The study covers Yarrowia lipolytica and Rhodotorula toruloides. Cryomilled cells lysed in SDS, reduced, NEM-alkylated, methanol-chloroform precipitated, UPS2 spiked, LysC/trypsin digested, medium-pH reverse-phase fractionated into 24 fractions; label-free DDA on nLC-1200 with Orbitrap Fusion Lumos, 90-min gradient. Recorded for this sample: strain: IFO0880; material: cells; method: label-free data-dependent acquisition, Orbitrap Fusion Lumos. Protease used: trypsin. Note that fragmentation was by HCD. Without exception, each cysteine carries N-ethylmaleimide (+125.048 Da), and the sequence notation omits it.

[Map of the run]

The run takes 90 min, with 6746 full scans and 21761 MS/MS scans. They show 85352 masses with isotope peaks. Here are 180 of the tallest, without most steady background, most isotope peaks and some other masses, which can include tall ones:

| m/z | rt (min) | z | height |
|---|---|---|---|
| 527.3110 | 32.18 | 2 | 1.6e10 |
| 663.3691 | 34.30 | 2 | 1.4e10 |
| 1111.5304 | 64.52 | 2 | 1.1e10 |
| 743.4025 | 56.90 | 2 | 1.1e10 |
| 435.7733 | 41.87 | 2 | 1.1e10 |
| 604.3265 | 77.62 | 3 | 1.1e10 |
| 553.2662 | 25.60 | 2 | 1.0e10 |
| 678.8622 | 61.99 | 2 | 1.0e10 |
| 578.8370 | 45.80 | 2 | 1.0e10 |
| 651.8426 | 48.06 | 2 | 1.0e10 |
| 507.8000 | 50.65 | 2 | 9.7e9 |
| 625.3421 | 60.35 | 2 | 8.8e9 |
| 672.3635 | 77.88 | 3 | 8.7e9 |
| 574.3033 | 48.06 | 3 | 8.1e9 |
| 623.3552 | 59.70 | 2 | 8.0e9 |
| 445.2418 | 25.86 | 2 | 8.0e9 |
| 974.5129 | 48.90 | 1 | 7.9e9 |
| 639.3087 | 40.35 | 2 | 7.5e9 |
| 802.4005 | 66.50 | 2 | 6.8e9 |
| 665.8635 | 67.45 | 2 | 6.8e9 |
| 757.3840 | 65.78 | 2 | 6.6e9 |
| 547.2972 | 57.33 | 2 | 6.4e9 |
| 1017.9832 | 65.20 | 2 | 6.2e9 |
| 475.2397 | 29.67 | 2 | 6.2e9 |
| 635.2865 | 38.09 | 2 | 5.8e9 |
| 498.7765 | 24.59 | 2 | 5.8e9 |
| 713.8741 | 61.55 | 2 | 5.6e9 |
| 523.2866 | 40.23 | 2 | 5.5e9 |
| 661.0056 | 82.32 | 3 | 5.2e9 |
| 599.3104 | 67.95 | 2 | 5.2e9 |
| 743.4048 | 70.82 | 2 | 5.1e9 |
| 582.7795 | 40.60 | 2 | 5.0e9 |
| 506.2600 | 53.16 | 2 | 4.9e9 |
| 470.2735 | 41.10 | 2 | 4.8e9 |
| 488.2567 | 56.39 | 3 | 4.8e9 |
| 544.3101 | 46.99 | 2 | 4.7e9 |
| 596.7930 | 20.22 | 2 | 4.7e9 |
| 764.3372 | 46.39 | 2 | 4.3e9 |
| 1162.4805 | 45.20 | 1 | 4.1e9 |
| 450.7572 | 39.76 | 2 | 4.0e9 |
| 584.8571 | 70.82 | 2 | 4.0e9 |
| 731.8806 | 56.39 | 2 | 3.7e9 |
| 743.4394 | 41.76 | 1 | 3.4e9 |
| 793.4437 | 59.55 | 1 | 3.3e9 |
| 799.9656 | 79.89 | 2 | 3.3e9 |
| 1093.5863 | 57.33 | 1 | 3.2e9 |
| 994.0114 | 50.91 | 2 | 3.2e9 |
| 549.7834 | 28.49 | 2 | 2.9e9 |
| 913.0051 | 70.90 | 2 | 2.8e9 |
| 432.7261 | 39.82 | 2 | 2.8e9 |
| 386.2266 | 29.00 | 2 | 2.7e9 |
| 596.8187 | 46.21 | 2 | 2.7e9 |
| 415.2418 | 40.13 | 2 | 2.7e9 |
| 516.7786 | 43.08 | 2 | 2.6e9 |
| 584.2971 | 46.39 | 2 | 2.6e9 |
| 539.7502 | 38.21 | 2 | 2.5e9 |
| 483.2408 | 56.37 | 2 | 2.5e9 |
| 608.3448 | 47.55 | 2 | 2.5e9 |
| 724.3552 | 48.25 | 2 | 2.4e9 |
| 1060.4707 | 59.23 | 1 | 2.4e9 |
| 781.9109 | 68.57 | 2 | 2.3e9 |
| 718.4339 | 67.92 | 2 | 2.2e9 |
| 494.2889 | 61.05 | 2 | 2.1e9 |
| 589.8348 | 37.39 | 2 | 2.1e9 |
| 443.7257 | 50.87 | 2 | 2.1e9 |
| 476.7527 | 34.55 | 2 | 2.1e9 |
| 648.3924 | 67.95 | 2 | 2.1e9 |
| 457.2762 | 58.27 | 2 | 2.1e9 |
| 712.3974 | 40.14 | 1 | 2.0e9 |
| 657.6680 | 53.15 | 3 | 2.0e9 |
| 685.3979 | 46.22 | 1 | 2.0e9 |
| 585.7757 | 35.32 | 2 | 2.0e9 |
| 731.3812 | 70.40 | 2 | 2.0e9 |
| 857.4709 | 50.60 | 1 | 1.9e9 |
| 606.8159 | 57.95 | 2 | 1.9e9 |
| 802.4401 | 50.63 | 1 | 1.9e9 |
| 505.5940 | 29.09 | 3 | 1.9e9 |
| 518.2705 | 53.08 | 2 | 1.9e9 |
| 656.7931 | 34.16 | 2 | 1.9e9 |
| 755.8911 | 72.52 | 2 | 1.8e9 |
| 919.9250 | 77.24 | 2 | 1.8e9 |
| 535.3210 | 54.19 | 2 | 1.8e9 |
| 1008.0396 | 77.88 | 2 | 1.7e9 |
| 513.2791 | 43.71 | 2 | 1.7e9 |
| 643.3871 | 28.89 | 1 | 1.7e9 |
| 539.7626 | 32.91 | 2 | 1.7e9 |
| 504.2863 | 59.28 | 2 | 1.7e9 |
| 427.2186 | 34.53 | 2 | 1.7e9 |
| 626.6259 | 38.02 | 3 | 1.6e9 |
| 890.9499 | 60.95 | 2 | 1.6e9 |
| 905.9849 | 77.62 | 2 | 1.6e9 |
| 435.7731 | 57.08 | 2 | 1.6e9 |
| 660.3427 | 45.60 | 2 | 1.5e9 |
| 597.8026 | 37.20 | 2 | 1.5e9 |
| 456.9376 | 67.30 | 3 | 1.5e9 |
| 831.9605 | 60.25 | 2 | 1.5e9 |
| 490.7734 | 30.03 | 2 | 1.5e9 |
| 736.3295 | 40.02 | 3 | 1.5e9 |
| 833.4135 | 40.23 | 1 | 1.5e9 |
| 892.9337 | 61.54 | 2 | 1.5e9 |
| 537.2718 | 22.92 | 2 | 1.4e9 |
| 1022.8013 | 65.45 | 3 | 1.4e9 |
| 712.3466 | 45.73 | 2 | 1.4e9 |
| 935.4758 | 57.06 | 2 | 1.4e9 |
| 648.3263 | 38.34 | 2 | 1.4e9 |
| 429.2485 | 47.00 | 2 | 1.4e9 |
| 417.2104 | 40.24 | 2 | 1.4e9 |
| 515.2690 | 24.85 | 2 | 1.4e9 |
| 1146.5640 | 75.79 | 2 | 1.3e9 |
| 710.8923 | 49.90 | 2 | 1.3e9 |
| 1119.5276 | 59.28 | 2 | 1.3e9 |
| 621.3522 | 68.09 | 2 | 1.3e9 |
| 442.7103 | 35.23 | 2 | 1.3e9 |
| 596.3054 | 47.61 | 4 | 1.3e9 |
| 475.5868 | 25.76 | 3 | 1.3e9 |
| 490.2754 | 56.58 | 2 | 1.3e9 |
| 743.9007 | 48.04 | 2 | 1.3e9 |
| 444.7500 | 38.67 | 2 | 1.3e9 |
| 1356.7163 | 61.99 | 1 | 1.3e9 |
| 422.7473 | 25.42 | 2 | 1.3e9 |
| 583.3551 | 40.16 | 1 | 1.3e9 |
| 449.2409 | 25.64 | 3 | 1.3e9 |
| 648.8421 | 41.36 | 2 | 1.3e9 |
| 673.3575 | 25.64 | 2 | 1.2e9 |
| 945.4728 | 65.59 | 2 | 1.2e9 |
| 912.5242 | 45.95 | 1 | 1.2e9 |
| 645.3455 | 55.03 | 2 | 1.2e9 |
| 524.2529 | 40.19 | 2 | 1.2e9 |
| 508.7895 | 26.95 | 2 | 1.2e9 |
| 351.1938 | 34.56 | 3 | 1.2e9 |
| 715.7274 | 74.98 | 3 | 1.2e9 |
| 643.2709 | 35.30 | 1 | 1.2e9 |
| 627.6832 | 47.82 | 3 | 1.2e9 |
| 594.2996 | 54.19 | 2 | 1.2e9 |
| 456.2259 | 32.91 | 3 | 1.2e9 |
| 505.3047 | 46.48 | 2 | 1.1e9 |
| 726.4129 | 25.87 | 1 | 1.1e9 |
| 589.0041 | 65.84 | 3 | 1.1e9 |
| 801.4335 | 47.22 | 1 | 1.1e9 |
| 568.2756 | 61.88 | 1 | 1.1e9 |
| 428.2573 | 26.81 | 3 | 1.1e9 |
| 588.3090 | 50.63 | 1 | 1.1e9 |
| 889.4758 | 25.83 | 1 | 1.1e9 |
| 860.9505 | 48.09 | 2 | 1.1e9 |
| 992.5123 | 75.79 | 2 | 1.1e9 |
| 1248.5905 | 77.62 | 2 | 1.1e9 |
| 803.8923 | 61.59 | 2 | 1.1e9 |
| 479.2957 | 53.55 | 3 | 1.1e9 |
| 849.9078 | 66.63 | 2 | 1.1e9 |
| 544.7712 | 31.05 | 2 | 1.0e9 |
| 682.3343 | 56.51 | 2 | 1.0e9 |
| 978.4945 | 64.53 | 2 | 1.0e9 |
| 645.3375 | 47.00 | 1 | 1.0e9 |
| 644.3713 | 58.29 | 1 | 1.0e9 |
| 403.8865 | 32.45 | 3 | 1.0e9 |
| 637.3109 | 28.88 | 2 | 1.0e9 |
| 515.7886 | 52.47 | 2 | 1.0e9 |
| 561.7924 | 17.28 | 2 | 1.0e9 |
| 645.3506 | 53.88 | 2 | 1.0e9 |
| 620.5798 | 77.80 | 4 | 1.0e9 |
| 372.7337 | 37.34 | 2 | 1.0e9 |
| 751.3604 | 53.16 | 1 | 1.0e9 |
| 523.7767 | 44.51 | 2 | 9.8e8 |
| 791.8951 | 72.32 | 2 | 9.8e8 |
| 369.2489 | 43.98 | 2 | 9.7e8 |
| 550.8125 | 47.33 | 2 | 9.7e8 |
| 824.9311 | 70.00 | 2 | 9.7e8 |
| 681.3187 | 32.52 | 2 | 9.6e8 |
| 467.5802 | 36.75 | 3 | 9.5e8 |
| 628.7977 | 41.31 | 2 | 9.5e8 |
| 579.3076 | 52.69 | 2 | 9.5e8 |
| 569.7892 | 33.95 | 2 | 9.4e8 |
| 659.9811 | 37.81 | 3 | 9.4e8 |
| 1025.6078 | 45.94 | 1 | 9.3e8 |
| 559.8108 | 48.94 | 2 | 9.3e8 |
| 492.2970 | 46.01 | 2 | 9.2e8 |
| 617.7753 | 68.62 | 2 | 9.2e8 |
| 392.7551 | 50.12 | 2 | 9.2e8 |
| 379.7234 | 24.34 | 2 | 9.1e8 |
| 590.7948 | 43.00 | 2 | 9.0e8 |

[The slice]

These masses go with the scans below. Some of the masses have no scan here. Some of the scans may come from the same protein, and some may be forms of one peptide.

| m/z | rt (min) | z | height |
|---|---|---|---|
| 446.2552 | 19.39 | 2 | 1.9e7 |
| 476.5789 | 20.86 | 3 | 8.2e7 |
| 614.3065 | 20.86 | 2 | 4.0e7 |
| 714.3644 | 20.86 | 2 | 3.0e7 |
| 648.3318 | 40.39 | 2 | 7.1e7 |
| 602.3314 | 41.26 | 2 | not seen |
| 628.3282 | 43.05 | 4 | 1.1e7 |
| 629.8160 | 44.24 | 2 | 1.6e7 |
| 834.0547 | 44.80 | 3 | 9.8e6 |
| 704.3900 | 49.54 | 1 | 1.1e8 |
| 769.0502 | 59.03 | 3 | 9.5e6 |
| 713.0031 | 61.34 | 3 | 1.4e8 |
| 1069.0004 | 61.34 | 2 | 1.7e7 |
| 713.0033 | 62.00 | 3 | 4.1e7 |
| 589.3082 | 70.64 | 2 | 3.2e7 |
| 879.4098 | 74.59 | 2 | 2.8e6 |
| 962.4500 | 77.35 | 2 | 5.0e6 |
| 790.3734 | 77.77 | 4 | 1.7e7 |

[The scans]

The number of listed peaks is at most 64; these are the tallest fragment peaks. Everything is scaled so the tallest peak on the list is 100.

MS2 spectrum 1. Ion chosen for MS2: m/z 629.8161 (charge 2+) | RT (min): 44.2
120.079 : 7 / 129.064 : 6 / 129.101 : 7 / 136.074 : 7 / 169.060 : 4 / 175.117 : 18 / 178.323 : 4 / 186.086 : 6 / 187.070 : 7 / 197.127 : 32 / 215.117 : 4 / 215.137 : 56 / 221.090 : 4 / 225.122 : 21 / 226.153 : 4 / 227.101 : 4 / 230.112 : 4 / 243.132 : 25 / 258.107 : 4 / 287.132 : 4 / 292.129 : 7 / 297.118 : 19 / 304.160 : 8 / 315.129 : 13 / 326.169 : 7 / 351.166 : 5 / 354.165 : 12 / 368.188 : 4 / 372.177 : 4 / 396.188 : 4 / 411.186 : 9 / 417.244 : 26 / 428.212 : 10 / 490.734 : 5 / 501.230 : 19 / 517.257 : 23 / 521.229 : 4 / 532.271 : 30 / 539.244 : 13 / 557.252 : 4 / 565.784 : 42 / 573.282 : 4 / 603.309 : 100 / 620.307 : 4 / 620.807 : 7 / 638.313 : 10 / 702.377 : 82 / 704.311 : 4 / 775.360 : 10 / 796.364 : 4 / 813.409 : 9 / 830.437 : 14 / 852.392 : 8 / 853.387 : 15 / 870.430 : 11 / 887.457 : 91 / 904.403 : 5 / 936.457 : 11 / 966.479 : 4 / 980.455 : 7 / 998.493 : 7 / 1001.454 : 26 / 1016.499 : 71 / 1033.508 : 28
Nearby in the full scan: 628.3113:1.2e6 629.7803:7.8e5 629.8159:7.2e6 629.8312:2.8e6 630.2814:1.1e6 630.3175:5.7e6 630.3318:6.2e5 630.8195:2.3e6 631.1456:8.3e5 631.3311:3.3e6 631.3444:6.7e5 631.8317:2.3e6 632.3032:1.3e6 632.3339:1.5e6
Peak labels: y5 603.31, y8 887.46, y6 702.38, y9 1016.50, a2 215.14, y4 532.27, y3 417.24, b2 243.13, b2-H2O 225.12, int. EGQ-H2O 297.12, y1 175.12, y7 830.44, b5-H2O 539.24, int. EGQ 315.13, b3-H2O 354.17, y8-NH3 870.43, int. LEGQ 428.21, b6-H2O 638.31, b4-H2O 411.19, y7-NH3 813.41, y2 304.16, y9-H2O 998.49, int. EG 187.07, precursor-H2O^2 620.81, int. GQ 186.09, b5 557.25, b3 372.18, y2-NH3 287.13, int. EG-H2O 169.06
Best candidate: ELEGQVADLER, 0.99
Source protein: BY PROTMAP: gi|342320215|gb|EGU12157.1| Proteophosphoglycan 5 [Rhodotorula glutinis ATCC 204091] (FGENESH: predicted gene_11.172, A0A0K3CMY0)

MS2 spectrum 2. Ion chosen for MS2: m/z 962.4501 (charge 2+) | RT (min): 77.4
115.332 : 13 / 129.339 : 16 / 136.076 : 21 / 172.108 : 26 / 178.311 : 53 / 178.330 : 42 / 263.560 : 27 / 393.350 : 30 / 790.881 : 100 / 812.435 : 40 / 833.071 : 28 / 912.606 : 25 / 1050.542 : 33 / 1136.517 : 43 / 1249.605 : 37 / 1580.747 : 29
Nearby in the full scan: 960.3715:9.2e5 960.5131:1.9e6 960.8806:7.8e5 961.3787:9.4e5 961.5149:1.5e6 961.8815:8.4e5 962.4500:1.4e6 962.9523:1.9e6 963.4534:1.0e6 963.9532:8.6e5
Peak labels: y14^2 790.88, y10 1136.52, y11 1249.61, y14 1580.75, imm Y 136.08
Best candidate: DDLPAYLSSTLDSHFDK, 0.60
Source protein: BY PROTMAP: gi|342320215|gb|EGU12157.1| Proteophosphoglycan 5 [Rhodotorula glutinis ATCC 204091] (FGENESH: predicted gene_11.172, A0A0K3CMY0), if the peptide is right

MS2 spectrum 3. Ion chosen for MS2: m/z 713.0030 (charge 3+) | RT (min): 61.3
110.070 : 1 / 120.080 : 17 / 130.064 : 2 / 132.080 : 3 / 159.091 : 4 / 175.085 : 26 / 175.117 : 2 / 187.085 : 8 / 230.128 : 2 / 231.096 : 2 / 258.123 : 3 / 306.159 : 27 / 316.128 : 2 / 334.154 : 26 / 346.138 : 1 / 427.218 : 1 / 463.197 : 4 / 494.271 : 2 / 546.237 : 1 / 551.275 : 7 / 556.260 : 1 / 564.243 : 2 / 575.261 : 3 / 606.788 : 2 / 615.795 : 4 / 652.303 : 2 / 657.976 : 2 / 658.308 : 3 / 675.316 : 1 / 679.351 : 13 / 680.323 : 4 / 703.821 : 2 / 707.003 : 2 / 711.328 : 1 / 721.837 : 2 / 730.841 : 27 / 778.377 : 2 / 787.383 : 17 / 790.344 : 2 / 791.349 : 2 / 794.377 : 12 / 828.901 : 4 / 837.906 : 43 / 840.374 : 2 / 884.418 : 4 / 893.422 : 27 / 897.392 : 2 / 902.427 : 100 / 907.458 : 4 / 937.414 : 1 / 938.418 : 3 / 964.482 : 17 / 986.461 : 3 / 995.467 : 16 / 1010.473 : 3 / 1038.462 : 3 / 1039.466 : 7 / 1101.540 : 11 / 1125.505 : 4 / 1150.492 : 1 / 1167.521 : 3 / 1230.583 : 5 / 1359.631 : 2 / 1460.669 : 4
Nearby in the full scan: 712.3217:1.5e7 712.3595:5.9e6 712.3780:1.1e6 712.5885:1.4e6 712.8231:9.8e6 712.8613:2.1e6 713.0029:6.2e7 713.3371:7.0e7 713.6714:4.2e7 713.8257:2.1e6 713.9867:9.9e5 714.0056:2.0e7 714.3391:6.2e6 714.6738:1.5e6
Peak labels: y16^2 902.43, y15^2 837.91, a2 306.16, y16-H2O^2 893.42, y13^2 730.84, b2 334.15, imm F 120.08, y9 964.48, y14^2 787.38, y17^2 995.47, y6 679.35, y7 794.38, y10 1101.54, y10^2 551.28, y11 1230.58, imm W 159.09, y12^2 680.32, b3 463.20, y11^2 615.80, y8 907.46, y15-H2O^2 828.90, y13 1460.67, y17-H2O^2 986.46, y4 494.27, int. WE 316.13, y12 1359.63, y1 175.12, precursor-H2O^3 707.00, y11-H2O^2 606.79, int. ET 231.10, b4 564.24, y13-H2O^2 721.84, b6 778.38, b4-H2O 546.24, imm H 110.07
Best candidate: FWETITEEHGIDGQGVYR, 0.99
Source protein: a variant or close relative of Tubulin beta chain (RHTO0S_14e04038g, A0A061BKD4)

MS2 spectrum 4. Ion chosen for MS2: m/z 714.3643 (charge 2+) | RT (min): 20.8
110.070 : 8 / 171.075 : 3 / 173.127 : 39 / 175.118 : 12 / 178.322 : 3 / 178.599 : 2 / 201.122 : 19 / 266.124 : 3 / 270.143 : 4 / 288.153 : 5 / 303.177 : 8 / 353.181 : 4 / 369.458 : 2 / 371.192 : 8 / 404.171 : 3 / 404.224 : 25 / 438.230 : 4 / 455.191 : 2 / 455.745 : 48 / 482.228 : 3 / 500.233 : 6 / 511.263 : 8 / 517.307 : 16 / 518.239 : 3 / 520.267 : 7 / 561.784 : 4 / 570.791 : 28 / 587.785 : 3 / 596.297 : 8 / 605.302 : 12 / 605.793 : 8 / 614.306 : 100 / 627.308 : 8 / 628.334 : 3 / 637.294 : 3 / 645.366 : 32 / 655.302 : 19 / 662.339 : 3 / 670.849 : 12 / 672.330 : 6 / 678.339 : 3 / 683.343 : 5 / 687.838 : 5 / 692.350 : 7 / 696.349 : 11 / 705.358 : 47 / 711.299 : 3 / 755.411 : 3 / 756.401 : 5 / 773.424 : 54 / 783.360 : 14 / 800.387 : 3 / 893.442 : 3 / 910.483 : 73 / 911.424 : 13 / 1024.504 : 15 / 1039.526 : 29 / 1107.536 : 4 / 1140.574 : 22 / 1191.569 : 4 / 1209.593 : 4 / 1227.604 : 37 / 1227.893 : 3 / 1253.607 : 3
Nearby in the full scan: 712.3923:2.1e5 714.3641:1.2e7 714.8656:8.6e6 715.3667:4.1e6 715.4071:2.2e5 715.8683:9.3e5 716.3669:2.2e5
Peak labels: y10^2 614.31, y7 910.48, y6 773.42, y7^2 455.75, precursor-H2O^2 705.36, a2 173.13, y10 1227.60, y5 645.37, y8 1039.53, y9^2 570.79, y3 404.22, y9 1140.57, b2 201.12, b6 655.30, y4 517.31, b9 1024.50, b7 783.36, b8 911.42, y11^2 670.85, y1 175.12, y10-H2O^2 605.30, y2 303.18, b11^2 627.31, b4-H2O 371.19, y10-NH3^2 605.79, y8-H2O^2 511.26, imm H 110.07, y8^2 520.27, b5-H2O 500.23, y6-NH3 756.40, b3 288.15, b3-H2O 270.14, b10-H2O 1107.54, y10-H2O 1209.59, y9-H2O^2 561.78, b5 518.24, int. HQ 266.12, b11 1253.61, b6-H2O 637.29, y5-NH3 628.33, y6-H2O 755.41, y11-NH3^2 662.34, int. STEH 455.19
Best candidate: SLSTEHQQLTQR, 0.99
Source protein: BY PROTMAP: gi|342320215|gb|EGU12157.1| Proteophosphoglycan 5 [Rhodotorula glutinis ATCC 204091] (FGENESH: predicted gene_11.172, A0A0K3CMY0)

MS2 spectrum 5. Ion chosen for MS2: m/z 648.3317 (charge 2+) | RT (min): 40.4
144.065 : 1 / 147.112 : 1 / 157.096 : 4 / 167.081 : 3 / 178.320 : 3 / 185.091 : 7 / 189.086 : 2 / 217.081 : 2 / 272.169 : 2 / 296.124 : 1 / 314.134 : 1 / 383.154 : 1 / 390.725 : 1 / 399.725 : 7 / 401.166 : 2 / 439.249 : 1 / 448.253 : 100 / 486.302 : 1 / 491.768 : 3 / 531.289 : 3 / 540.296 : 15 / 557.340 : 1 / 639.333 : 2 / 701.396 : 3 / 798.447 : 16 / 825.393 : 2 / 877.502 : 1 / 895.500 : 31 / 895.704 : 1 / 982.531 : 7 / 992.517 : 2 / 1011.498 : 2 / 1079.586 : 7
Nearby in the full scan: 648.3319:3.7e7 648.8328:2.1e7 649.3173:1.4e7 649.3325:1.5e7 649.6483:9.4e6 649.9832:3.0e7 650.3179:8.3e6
Peak labels: y9^2 448.25, y9 895.50, y8 798.45, y11^2 540.30, y11 1079.59, int. PS 185.09, y10 982.53, y8^2 399.73, int. PS-CO 157.10, y7 701.40, int. PS-H2O 167.08, y10^2 491.77, y11-H2O^2 531.29, y2 272.17, a2 189.09, precursor-H2O^2 639.33, b2 217.08, b4 401.17, b3-H2O 296.12, b4-H2O 383.15, y9-H2O^2 439.25, y5 557.34, b3 314.13, y8-H2O^2 390.73, y4 486.30
Best candidate: DTPSPPGSATLPR, 0.99
Source protein: BY PROTMAP: gi|342320215|gb|EGU12157.1| Proteophosphoglycan 5 [Rhodotorula glutinis ATCC 204091] (FGENESH: predicted gene_11.172, A0A0K3CMY0)

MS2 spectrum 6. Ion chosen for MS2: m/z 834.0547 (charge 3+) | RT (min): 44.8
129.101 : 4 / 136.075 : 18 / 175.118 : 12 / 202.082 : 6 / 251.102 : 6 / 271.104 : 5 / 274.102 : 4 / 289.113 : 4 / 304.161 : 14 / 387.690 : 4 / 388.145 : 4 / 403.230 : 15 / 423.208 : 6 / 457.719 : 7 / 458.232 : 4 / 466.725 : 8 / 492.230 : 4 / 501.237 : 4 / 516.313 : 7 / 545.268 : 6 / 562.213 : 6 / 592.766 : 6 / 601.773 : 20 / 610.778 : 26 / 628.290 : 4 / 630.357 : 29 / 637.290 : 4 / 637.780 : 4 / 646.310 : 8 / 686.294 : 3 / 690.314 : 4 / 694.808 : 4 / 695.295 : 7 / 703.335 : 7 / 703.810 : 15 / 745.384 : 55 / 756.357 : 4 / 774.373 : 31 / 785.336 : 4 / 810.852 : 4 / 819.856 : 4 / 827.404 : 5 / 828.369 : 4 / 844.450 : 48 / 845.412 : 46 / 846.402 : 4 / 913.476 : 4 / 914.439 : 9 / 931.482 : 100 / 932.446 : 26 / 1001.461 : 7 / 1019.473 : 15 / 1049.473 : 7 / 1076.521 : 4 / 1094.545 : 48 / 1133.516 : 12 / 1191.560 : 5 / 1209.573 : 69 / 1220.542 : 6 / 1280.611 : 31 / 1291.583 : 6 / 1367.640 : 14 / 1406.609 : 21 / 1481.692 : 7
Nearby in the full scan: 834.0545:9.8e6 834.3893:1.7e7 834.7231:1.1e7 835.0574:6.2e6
Peak labels: y8 931.48, y10 1209.57, y6 745.38, y7 844.45, y9 1094.55, b10 845.41, y11 1280.61, b9 774.37, y5 630.36, b11 932.45, b14^2 610.78, b16 1406.61, b14-H2O^2 601.77, imm Y 136.08, b12 1019.47, y3 403.23, b16^2 703.81, y2 304.16, y12 1367.64, y1 175.12, b13 1133.52, b11-H2O 914.44, b7 646.31, b11^2 466.73, b22^2 1049.47, b16-NH3^2 695.30, b8 703.34, b12-H2O 1001.46, b11-H2O^2 457.72, y4 516.31, y13 1481.69, b10^2 423.21, b14 1220.54, int. SN 202.08, b6 545.27, b15 1291.58, int. YS 251.10, int. SSN-H2O 271.10, b10-H2O 827.40, y10-H2O 1191.56, b16-H2O^2 694.81, int. SAD 274.10, b5 458.23, b15-NH3^2 637.78, b17^2 785.34, y8-H2O 913.48, b9^2 387.69, b12-H2O^2 501.24, int. NSAD 388.15, b18-H2O^2 819.86, int. SSN 289.11, b9-H2O 756.36, y15^2 828.37, b15-H2O^2 637.29
Best candidate: KGGNTSTGAASSNSADYSVDNLVER, 0.99
Source protein: BY PROTMAP: gi|342320215|gb|EGU12157.1| Proteophosphoglycan 5 [Rhodotorula glutinis ATCC 204091] (FGENESH: predicted gene_11.172, A0A0K3CMY0)

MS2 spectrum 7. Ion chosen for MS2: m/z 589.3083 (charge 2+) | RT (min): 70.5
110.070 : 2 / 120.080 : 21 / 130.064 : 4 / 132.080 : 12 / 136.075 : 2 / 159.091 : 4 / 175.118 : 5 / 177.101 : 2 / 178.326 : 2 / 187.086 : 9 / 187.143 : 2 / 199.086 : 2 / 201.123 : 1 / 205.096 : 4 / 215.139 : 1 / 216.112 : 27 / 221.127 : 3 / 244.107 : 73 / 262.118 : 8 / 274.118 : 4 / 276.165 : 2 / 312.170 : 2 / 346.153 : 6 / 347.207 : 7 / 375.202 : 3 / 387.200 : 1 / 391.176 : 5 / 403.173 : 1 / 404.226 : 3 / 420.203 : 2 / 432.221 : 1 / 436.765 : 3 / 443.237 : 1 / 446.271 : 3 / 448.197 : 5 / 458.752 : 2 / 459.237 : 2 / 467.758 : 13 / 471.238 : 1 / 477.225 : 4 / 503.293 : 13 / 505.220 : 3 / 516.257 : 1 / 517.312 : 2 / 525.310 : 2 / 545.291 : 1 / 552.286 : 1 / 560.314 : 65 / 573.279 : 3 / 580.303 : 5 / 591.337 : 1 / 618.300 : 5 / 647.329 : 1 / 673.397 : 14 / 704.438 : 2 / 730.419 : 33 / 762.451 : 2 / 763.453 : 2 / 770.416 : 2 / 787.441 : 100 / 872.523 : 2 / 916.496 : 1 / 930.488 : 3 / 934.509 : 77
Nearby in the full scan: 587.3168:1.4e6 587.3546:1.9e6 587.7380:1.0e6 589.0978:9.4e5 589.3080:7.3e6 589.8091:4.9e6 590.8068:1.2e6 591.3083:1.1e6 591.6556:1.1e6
Peak labels: y9 787.44, y10 934.51, b2 244.11, y6 560.31, y8 730.42, a2 216.11, imm F 120.08, y7 673.40, y10^2 467.76, y5 503.29, int. FGG 262.12, b4 448.20, precursor-H2O^2 580.30, y1 175.12, b3 391.18, b6 618.30, a5 477.23, int. FG 205.10, imm W 159.09, y4 446.27, b5 505.22, int. FGGL 375.20, int. LT-CO 187.14, y2 276.17, a4 420.20, y10-H2O^2 458.75, int. FG-CO 177.10, y9-NH3 770.42, int. LT 215.14, y10-H2O 916.50, y11-NH3^2 552.29
Best candidate: GWFGGLGGGLTR, 0.99
Source protein: BY PROTMAP: gi|342320215|gb|EGU12157.1| Proteophosphoglycan 5 [Rhodotorula glutinis ATCC 204091] (FGENESH: predicted gene_11.172, A0A0K3CMY0)

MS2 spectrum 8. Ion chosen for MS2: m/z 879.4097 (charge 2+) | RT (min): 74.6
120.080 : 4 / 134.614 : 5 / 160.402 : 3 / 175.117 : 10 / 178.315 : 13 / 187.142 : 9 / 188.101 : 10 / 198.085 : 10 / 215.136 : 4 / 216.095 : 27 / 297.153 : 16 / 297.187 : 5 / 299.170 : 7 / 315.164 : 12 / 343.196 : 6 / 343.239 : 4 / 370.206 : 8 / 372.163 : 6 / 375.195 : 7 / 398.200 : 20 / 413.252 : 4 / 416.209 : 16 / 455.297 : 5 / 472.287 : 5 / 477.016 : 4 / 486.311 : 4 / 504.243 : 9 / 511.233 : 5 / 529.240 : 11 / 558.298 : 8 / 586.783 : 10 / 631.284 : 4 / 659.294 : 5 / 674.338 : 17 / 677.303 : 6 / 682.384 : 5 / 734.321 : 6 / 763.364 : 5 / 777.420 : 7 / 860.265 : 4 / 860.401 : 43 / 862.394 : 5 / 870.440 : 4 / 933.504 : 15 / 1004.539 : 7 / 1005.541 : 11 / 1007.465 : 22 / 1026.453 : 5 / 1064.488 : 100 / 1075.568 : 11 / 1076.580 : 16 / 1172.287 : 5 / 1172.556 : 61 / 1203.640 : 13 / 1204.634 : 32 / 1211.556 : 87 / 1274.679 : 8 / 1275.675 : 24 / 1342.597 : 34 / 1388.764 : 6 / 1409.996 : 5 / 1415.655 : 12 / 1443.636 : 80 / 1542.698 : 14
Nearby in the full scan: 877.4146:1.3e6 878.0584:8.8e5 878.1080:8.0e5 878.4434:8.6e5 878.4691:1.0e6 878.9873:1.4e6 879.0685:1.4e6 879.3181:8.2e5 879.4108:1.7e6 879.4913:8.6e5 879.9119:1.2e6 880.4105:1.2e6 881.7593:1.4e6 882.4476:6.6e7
Peak labels: y10 1064.49, y11 1211.56, y13 1443.64, y8 860.40, y12 1342.60, b2 216.10, y9 1007.47, b4-H2O 398.20, y6 674.34, b3-H2O 297.15, b4 416.21, y14 1542.70, b3 315.16, b5-H2O 529.24, b2-H2O 198.09, a2 188.10, y1 175.12, y3 375.20, imm F 120.08
Best candidate: NTVTMFGFGEGIEAER, 0.99
Source protein: Mitochondrial ribosomal protein subunit L20-domain containing protein (AAT19DRAFT_9632, A0A2T0A2S9)

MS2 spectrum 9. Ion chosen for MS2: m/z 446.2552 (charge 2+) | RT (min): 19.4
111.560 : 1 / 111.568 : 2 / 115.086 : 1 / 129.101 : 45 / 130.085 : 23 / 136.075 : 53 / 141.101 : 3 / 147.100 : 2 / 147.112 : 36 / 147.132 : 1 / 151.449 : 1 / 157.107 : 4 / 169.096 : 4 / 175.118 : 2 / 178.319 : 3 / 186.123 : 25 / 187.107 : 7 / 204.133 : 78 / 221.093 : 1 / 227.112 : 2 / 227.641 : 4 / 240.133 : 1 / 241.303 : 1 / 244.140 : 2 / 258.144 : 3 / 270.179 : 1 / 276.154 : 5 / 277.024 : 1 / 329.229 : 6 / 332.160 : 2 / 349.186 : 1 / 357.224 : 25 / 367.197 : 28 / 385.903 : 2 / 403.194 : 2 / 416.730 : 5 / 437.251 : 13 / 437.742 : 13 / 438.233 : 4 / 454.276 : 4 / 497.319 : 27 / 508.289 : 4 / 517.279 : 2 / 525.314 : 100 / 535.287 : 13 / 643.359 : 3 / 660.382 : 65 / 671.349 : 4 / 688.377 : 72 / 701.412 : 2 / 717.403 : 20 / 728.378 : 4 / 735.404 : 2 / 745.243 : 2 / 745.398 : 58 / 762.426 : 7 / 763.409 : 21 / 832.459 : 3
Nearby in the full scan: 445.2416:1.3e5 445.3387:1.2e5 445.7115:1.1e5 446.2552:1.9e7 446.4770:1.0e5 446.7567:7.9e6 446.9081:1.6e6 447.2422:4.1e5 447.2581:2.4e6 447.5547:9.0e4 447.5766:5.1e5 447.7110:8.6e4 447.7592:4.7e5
Peak labels: b5 525.31, y2 204.13, b6 688.38, a6 660.38, b7 745.40, imm Y 136.08, y1-H2O 129.10, y1 147.11, y3 367.20, a5 497.32, y2-H2O 186.12, b3 357.22, y1-NH3 130.09, a7 717.40, precursor-NH3^2 437.74, y5 535.29, precursor-H2O^2 437.25, y2-NH3 187.11, a3 329.23, int. PA 169.10, b5-NH3 508.29, b6-NH3 671.35, b4^2 227.64, y4 438.23, b7-NH3 728.38, b4 454.28, int. PA-CO 141.10, y7 735.40, int. PAY 332.16, b2 244.14, b2-NH3 227.11, int. YG 221.09, y3-H2O 349.19
Best candidate: RSLPAYGK, 0.99
Source protein: BY PROTMAP: gi|472581932|gb|EMS19640.1| threonine aldolase [Rhodosporidium toruloides NP11] gi|647394978|emb|CDR36214.1| RHTO0S01e16754g1_1 [Rhodosporidium toruloides] (FGENESH: predicted gene_1.765, A0A0K3C5G1)

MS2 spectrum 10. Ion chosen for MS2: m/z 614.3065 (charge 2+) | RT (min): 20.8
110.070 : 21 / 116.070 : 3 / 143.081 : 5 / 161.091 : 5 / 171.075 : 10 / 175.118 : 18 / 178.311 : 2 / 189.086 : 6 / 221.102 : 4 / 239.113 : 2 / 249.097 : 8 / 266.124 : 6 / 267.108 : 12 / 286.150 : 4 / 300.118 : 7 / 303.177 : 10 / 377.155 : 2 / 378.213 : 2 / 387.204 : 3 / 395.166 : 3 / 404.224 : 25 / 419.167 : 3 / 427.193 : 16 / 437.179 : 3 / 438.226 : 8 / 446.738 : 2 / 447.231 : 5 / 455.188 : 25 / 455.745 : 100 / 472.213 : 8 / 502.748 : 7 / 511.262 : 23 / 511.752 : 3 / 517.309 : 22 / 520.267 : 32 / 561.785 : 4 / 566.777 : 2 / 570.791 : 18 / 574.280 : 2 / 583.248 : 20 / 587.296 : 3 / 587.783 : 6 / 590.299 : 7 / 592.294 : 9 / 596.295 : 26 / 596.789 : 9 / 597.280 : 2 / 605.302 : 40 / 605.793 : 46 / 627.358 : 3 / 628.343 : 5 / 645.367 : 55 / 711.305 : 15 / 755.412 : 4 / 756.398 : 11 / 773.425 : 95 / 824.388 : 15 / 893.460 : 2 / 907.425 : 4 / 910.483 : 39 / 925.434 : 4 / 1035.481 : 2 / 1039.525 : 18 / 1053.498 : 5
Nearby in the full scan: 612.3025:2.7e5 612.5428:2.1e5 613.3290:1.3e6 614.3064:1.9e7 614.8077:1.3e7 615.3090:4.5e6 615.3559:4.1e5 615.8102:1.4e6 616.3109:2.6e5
Relative to scan 4, the neutral mass is about 200.12 Da lighter. The two peak together, so the shorter may have broken off the longer in the ion source. The peaks in common include that scan's y4, y5, y6, y7, y7^2, y8, y8^2 and y9^2. Shifted by that mass: scan 4's b6 to 455.19 (b4 here), b7 to 583.25 (b5 here), b8 to 711.31 (b6 here), b9 to 824.39 (b7 here), b11 to 1053.50 (b9 here).
Peak labels: y7^2 455.75, y6 773.43, y5 645.37, precursor-NH3^2 605.79, precursor-H2O^2 605.30, y7 910.48, y8^2 520.27, y3 404.22, b4 455.19, y8-H2O^2 511.26, y4 517.31, imm H 110.07, b5 583.25, y8 1039.53, y1 175.12, y9^2 570.79, a4 427.19, b6 711.31, b7 824.39, int. EH 267.11, y6-NH3 756.40, y2 303.18, b2-H2O 171.08, int. EH-H2O 249.10, b3-H2O 300.12, int. HQ 266.12, b2 189.09, y7-NH3^2 447.23, b9 1053.50, a2 161.09, y5-NH3 628.34, y6-H2O 755.41, b8-H2O 907.43, y2-NH3 286.15, b8 925.43, y9-H2O^2 561.79, y8-NH3^2 511.75, b4-H2O 437.18, y5-H2O 627.36, int. EHQ 395.17, y7-NH3 893.46, b9-H2O 1035.48, y7-H2O^2 446.74, int. EHQ-H2O 377.16, y6-H2O^2 378.21, int. EH-CO 239.11
Best candidate: STEHQQLTQR, 0.99
Source protein: BY PROTMAP: gi|342320215|gb|EGU12157.1| Proteophosphoglycan 5 [Rhodotorula glutinis ATCC 204091] (FGENESH: predicted gene_11.172, A0A0K3CMY0)

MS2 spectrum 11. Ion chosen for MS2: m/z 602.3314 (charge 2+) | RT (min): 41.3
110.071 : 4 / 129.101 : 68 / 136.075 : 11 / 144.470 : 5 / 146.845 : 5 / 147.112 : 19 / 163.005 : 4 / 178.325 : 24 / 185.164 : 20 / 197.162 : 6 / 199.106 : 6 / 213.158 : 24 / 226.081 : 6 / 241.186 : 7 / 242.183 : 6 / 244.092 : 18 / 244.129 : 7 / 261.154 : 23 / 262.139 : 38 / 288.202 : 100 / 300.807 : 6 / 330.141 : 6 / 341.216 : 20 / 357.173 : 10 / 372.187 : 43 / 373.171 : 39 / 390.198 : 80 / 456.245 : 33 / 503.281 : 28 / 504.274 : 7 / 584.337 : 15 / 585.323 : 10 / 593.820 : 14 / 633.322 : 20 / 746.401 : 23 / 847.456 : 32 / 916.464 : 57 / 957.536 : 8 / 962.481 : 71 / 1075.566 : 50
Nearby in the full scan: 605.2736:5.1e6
Peak labels: y2 288.20, y8 962.48, b8 916.46, y9 1075.57, y7 847.46, y6 746.40, y5 633.32, precursor-NH3^2 593.82, y4 504.27, b2 242.18
Best candidate: KLDTLETDLR, 0.99
Source protein: BY PROTMAP: gi|342320215|gb|EGU12157.1| Proteophosphoglycan 5 [Rhodotorula glutinis ATCC 204091] (FGENESH: predicted gene_11.172, A0A0K3CMY0)

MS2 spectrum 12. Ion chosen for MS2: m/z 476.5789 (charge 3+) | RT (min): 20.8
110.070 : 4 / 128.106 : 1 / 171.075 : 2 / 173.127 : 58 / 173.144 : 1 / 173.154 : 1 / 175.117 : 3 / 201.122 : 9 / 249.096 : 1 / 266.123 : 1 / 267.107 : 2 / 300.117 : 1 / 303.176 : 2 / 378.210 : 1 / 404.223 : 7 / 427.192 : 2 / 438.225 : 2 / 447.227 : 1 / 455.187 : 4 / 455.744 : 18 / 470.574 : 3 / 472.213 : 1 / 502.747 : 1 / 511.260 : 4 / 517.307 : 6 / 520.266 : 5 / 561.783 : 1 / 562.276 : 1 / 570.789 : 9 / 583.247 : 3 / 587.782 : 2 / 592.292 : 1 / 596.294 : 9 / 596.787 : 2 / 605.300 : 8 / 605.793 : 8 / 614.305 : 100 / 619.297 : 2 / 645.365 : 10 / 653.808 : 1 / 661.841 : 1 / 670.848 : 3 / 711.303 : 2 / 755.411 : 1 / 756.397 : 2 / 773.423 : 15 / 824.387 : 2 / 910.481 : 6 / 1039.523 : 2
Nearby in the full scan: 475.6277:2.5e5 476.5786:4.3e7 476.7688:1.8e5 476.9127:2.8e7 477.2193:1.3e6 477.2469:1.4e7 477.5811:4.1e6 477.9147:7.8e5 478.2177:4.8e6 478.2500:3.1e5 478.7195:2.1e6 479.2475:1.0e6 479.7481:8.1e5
The same neutral mass as scan 4, at another charge and at about the same time. Shared peaks include scan 4's y6, y7, y7^2, y8, y8^2, y9^2, y10^2 and y11^2.
Peak labels: y10^2 614.31, a2 173.13, y7^2 455.74, y6 773.42, y5 645.37, y9^2 570.79, b2 201.12, y10-NH3^2 605.79, y10-H2O^2 605.30, y3 404.22, y7 910.48, y4 517.31, y8^2 520.27, y8-H2O^2 511.26, imm H 110.07, int. STEH 455.19, y11^2 670.85, y1 175.12, precursor-H2O^3 470.57, y8 1039.52, y6-NH3 756.40, int. EH 267.11, y2 303.18, int. EH-H2O 249.10, y6-H2O^2 378.21, y9-H2O^2 561.78, y11-H2O^2 661.84, y9-NH3^2 562.28, int. HQ 266.12, y7-NH3^2 447.23, y6-H2O 755.41
Best candidate: SLSTEHQQLTQR, 0.99
Source protein: BY PROTMAP: gi|342320215|gb|EGU12157.1| Proteophosphoglycan 5 [Rhodotorula glutinis ATCC 204091] (FGENESH: predicted gene_11.172, A0A0K3CMY0)

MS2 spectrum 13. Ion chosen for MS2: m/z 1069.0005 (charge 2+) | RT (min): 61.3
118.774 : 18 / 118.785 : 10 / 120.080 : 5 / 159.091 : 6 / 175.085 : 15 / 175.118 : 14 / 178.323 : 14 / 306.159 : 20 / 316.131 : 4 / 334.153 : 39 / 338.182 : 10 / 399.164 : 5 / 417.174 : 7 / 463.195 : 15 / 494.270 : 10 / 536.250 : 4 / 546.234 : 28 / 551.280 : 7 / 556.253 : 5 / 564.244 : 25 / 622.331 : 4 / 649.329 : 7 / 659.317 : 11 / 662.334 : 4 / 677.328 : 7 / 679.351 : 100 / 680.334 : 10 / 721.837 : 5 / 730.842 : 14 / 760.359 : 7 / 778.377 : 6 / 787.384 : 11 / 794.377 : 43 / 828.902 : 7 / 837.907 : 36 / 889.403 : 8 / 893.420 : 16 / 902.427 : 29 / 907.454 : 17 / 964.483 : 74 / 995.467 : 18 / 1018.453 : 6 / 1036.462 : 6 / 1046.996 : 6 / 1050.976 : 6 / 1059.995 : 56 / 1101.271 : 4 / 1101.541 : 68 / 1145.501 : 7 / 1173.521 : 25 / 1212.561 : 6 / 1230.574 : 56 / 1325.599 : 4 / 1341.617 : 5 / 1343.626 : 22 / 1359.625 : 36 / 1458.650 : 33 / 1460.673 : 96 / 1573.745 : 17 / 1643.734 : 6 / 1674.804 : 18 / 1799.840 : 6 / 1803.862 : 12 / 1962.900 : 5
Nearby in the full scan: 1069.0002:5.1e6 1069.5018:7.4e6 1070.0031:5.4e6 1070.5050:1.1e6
The same neutral mass as scan 3, in a different charge state and at about the same time. Recurring here: that scan's y11, y12, y13, y13^2, y14^2, y15^2, y16^2 and y17^2.
Peak labels: y6 679.35, y13 1460.67, y9 964.48, y10 1101.54, precursor-H2O^2 1060.00, y11 1230.57, y7 794.38, b2 334.15, y12 1359.63, y15^2 837.91, b12 1458.65, y16^2 902.43, b4-H2O 546.23, b9 1173.52, b4 564.24, b11 1343.63, a2 306.16, y17^2 995.47, y15 1674.80, y14 1573.75, y8 907.45, y16-H2O^2 893.42, b3 463.20, y13^2 730.84, y1 175.12, y16 1803.86, b5-H2O 659.32, y14^2 787.38, y2 338.18, y4 494.27, b7-H2O 889.40, a5 649.33, int. WET 417.17, b6-H2O 760.36, y10^2 551.28, y15-H2O^2 828.90, b5 677.33, b6 778.38, b8-H2O 1018.45, b14 1643.73, imm W 159.09, b8 1036.46, int. WET-H2O 399.16, y12-H2O 1341.62, imm F 120.08, b17 1962.90, y13-H2O^2 721.84, y5 622.33, int. WE 316.13, a4 536.25
Best candidate: FWETITEEHGIDGQGVYR, 0.99
Source protein: a variant or close relative of Tubulin beta chain (RHTO0S_14e04038g, A0A061BKD4)

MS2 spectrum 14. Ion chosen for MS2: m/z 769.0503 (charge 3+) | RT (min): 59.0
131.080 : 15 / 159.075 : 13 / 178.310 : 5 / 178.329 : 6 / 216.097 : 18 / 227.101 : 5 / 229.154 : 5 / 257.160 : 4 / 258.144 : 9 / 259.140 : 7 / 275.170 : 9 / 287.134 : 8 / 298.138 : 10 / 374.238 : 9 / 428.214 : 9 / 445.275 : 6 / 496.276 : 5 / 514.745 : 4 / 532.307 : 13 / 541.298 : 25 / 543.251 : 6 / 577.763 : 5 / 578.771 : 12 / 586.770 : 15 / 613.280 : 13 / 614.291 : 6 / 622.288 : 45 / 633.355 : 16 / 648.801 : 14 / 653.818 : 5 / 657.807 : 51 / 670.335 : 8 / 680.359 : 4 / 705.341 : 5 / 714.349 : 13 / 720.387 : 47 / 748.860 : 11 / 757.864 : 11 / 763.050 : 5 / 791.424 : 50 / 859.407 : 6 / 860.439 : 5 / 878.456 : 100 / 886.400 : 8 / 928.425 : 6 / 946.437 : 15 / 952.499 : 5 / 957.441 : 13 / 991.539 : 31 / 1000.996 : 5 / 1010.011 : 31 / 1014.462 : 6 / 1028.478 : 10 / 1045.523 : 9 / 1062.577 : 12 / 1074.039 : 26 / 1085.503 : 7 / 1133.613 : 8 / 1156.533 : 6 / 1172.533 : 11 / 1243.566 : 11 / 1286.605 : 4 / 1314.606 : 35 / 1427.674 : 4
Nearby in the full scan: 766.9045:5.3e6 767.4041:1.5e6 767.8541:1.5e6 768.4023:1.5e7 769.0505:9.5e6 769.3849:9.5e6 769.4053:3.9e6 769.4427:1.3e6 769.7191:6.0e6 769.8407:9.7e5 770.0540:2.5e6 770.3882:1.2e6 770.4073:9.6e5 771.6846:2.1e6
Peak labels: y9 878.46, b14^2 657.81, y8 791.42, y7 720.39, b13^2 622.29, b14 1314.61, y10 991.54, y20^2 1010.01, y22^2 1074.04, b3 216.10, y6 633.36, b12^2 586.77, b10 946.44, a2 131.08, b14-H2O^2 648.80, y5 532.31, b13-H2O^2 613.28, b15^2 714.35, b21-H2O^2 957.44, b2 159.08, y11 1062.58, b16^2 757.86, b16-H2O^2 748.86, b12 1172.53, b13 1243.57, int. PEA 298.14, y2 275.17, y2-NH3 258.14, y3 374.24, y21^2 1045.52, b4 287.13, y12 1133.61, a4 259.14, b9 859.41, y4 445.28, b10-H2O 928.43, y19^2 952.50, y9-H2O 860.44, int. PE 227.10, precursor-H2O^3 763.05, b12-H2O^2 577.76, y20-H2O^2 1001.00, y10^2 496.28, b15-H2O^2 705.34, b15 1427.67, y14^2 680.36, y2-H2O 257.16, a14 1286.61
Best candidate: SAGAN[Deamidated]GRPFSPEAALSASTSAVQK, 0.95
Source protein: BY PROTMAP: gi|342320215|gb|EGU12157.1| Proteophosphoglycan 5 [Rhodotorula glutinis ATCC 204091] (FGENESH: predicted gene_11.172, A0A0K3CMY0)

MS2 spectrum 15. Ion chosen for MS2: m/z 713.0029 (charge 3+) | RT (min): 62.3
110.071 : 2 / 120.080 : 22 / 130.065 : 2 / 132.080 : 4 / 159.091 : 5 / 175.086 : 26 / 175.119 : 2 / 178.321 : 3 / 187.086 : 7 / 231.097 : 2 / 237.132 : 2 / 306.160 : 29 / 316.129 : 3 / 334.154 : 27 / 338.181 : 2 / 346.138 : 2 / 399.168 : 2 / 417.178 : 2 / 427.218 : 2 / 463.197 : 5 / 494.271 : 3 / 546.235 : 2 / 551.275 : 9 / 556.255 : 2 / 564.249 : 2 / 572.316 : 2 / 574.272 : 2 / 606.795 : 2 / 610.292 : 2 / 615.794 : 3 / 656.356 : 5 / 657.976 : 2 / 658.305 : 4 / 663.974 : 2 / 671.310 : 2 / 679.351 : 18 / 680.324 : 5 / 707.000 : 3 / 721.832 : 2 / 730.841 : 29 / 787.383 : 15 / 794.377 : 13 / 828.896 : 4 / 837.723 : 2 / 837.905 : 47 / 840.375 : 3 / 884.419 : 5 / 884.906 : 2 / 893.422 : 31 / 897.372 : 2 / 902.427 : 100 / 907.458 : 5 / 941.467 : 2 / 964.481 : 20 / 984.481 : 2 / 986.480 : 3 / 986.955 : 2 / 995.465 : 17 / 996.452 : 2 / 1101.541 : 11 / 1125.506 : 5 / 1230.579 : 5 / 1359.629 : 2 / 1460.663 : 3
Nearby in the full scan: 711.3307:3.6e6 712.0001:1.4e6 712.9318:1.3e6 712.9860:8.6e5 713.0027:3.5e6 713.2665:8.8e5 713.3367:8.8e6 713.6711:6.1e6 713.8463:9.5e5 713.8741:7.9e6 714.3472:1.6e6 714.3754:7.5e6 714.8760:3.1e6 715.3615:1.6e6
The same precursor as scan 3. The peaks in common include that scan's y12, y12^2, y13, y13^2, y14^2, y15^2, y16^2 and y17^2.
Peak labels: y16^2 902.43, y15^2 837.91, y16-H2O^2 893.42, a2 306.16, y13^2 730.84, b2 334.15, imm F 120.08, y9 964.48, y6 679.35, y17^2 995.47, y14^2 787.38, y7 794.38, y10 1101.54, y10^2 551.28, y12^2 680.32, y11 1230.58, imm W 159.09, y8 907.46, b3 463.20, y15-H2O^2 828.90, y13 1460.66, y11^2 615.79, int. WE 316.13, precursor-H2O^3 707.00, y4 494.27, y12 1359.63, y2 338.18, int. ET 231.10, imm H 110.07, b4-H2O 546.24, y1 175.12, b4 564.25, y13-H2O^2 721.83, y17-NH3^2 986.96, y12-H2O^2 671.31, int. WET 417.18, int. WET-H2O 399.17, y11-H2O^2 606.80
Best candidate: FWETITEEHGIDGQGVYR, 0.99
Source protein: a variant or close relative of Tubulin beta chain (RHTO0S_14e04038g, A0A061BKD4)

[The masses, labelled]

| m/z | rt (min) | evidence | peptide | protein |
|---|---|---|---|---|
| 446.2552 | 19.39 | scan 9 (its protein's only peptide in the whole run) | RSLPAYGK | BY PROTMAP: gi|472581932|gb|EMS19640.1| threonine aldolase [Rhodosporidium toruloides NP11] gi|647394978|emb|CDR36214.1| RHTO0S01e16754g1_1 [Rhodosporidium toruloides] (A0A0K3C5G1) (rests on one peptide) |
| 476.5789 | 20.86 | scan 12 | SLSTEHQQLTQR | BY PROTMAP: gi|342320215|gb|EGU12157.1| Proteophosphoglycan 5 [Rhodotorula glutinis ATCC 204091] (A0A0K3CMY0) |
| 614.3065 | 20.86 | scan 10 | STEHQQLTQR | BY PROTMAP: gi|342320215|gb|EGU12157.1| Proteophosphoglycan 5 [Rhodotorula glutinis ATCC 204091] (A0A0K3CMY0) |
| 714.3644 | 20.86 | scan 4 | SLSTEHQQLTQR | BY PROTMAP: gi|342320215|gb|EGU12157.1| Proteophosphoglycan 5 [Rhodotorula glutinis ATCC 204091] (A0A0K3CMY0) |
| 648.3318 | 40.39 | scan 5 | DTPSPPGSATLPR | BY PROTMAP: gi|342320215|gb|EGU12157.1| Proteophosphoglycan 5 [Rhodotorula glutinis ATCC 204091] (A0A0K3CMY0) |
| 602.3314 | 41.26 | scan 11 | KLDTLETDLR | BY PROTMAP: gi|342320215|gb|EGU12157.1| Proteophosphoglycan 5 [Rhodotorula glutinis ATCC 204091] (A0A0K3CMY0) |
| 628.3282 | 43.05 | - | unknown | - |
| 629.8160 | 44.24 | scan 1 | ELEGQVADLER | BY PROTMAP: gi|342320215|gb|EGU12157.1| Proteophosphoglycan 5 [Rhodotorula glutinis ATCC 204091] (A0A0K3CMY0) |
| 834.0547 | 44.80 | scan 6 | KGGNTSTGAASSNSADYSVDNLVER | BY PROTMAP: gi|342320215|gb|EGU12157.1| Proteophosphoglycan 5 [Rhodotorula glutinis ATCC 204091] (A0A0K3CMY0) |
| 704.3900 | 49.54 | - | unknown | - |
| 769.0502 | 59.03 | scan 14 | SAGAN[Deamidated]GRPFSPEAALSASTSAVQK | BY PROTMAP: gi|342320215|gb|EGU12157.1| Proteophosphoglycan 5 [Rhodotorula glutinis ATCC 204091] (A0A0K3CMY0) |
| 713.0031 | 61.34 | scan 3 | FWETITEEHGIDGQGVYR | a variant or close relative of Tubulin beta chain (A0A061BKD4) |
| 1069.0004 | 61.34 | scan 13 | FWETITEEHGIDGQGVYR | a variant or close relative of Tubulin beta chain (A0A061BKD4) |
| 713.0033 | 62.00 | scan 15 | FWETITEEHGIDGQGVYR | a variant or close relative of Tubulin beta chain (A0A061BKD4) |
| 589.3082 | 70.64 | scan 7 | GWFGGLGGGLTR | BY PROTMAP: gi|342320215|gb|EGU12157.1| Proteophosphoglycan 5 [Rhodotorula glutinis ATCC 204091] (A0A0K3CMY0) |
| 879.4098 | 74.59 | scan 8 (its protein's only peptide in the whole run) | NTVTMFGFGEGIEAER | Mitochondrial ribosomal protein subunit L20-domain containing protein (A0A2T0A2S9) (rests on one peptide) |
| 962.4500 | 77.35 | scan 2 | DDLPAYLSSTLDSHFDK (uncertain) | BY PROTMAP: gi|342320215|gb|EGU12157.1| Proteophosphoglycan 5 [Rhodotorula glutinis ATCC 204091] (A0A0K3CMY0), if the peptide is right |
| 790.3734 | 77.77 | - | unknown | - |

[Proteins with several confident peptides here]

- Scans 1, 4, 5, 6, 7, 10, 11, 12 and 14: 8 peptides of BY PROTMAP: gi|342320215|gb|EGU12157.1| Proteophosphoglycan 5 [Rhodotorula glutinis ATCC 204091] (FGENESH: predicted gene_11.172, A0A0K3CMY0). These scans cover residues 78-89, 166-189, 288-297, 348-360, 416-426, 817-841 and 844-855 of its 1021 residues. Scan 2 may belong here too.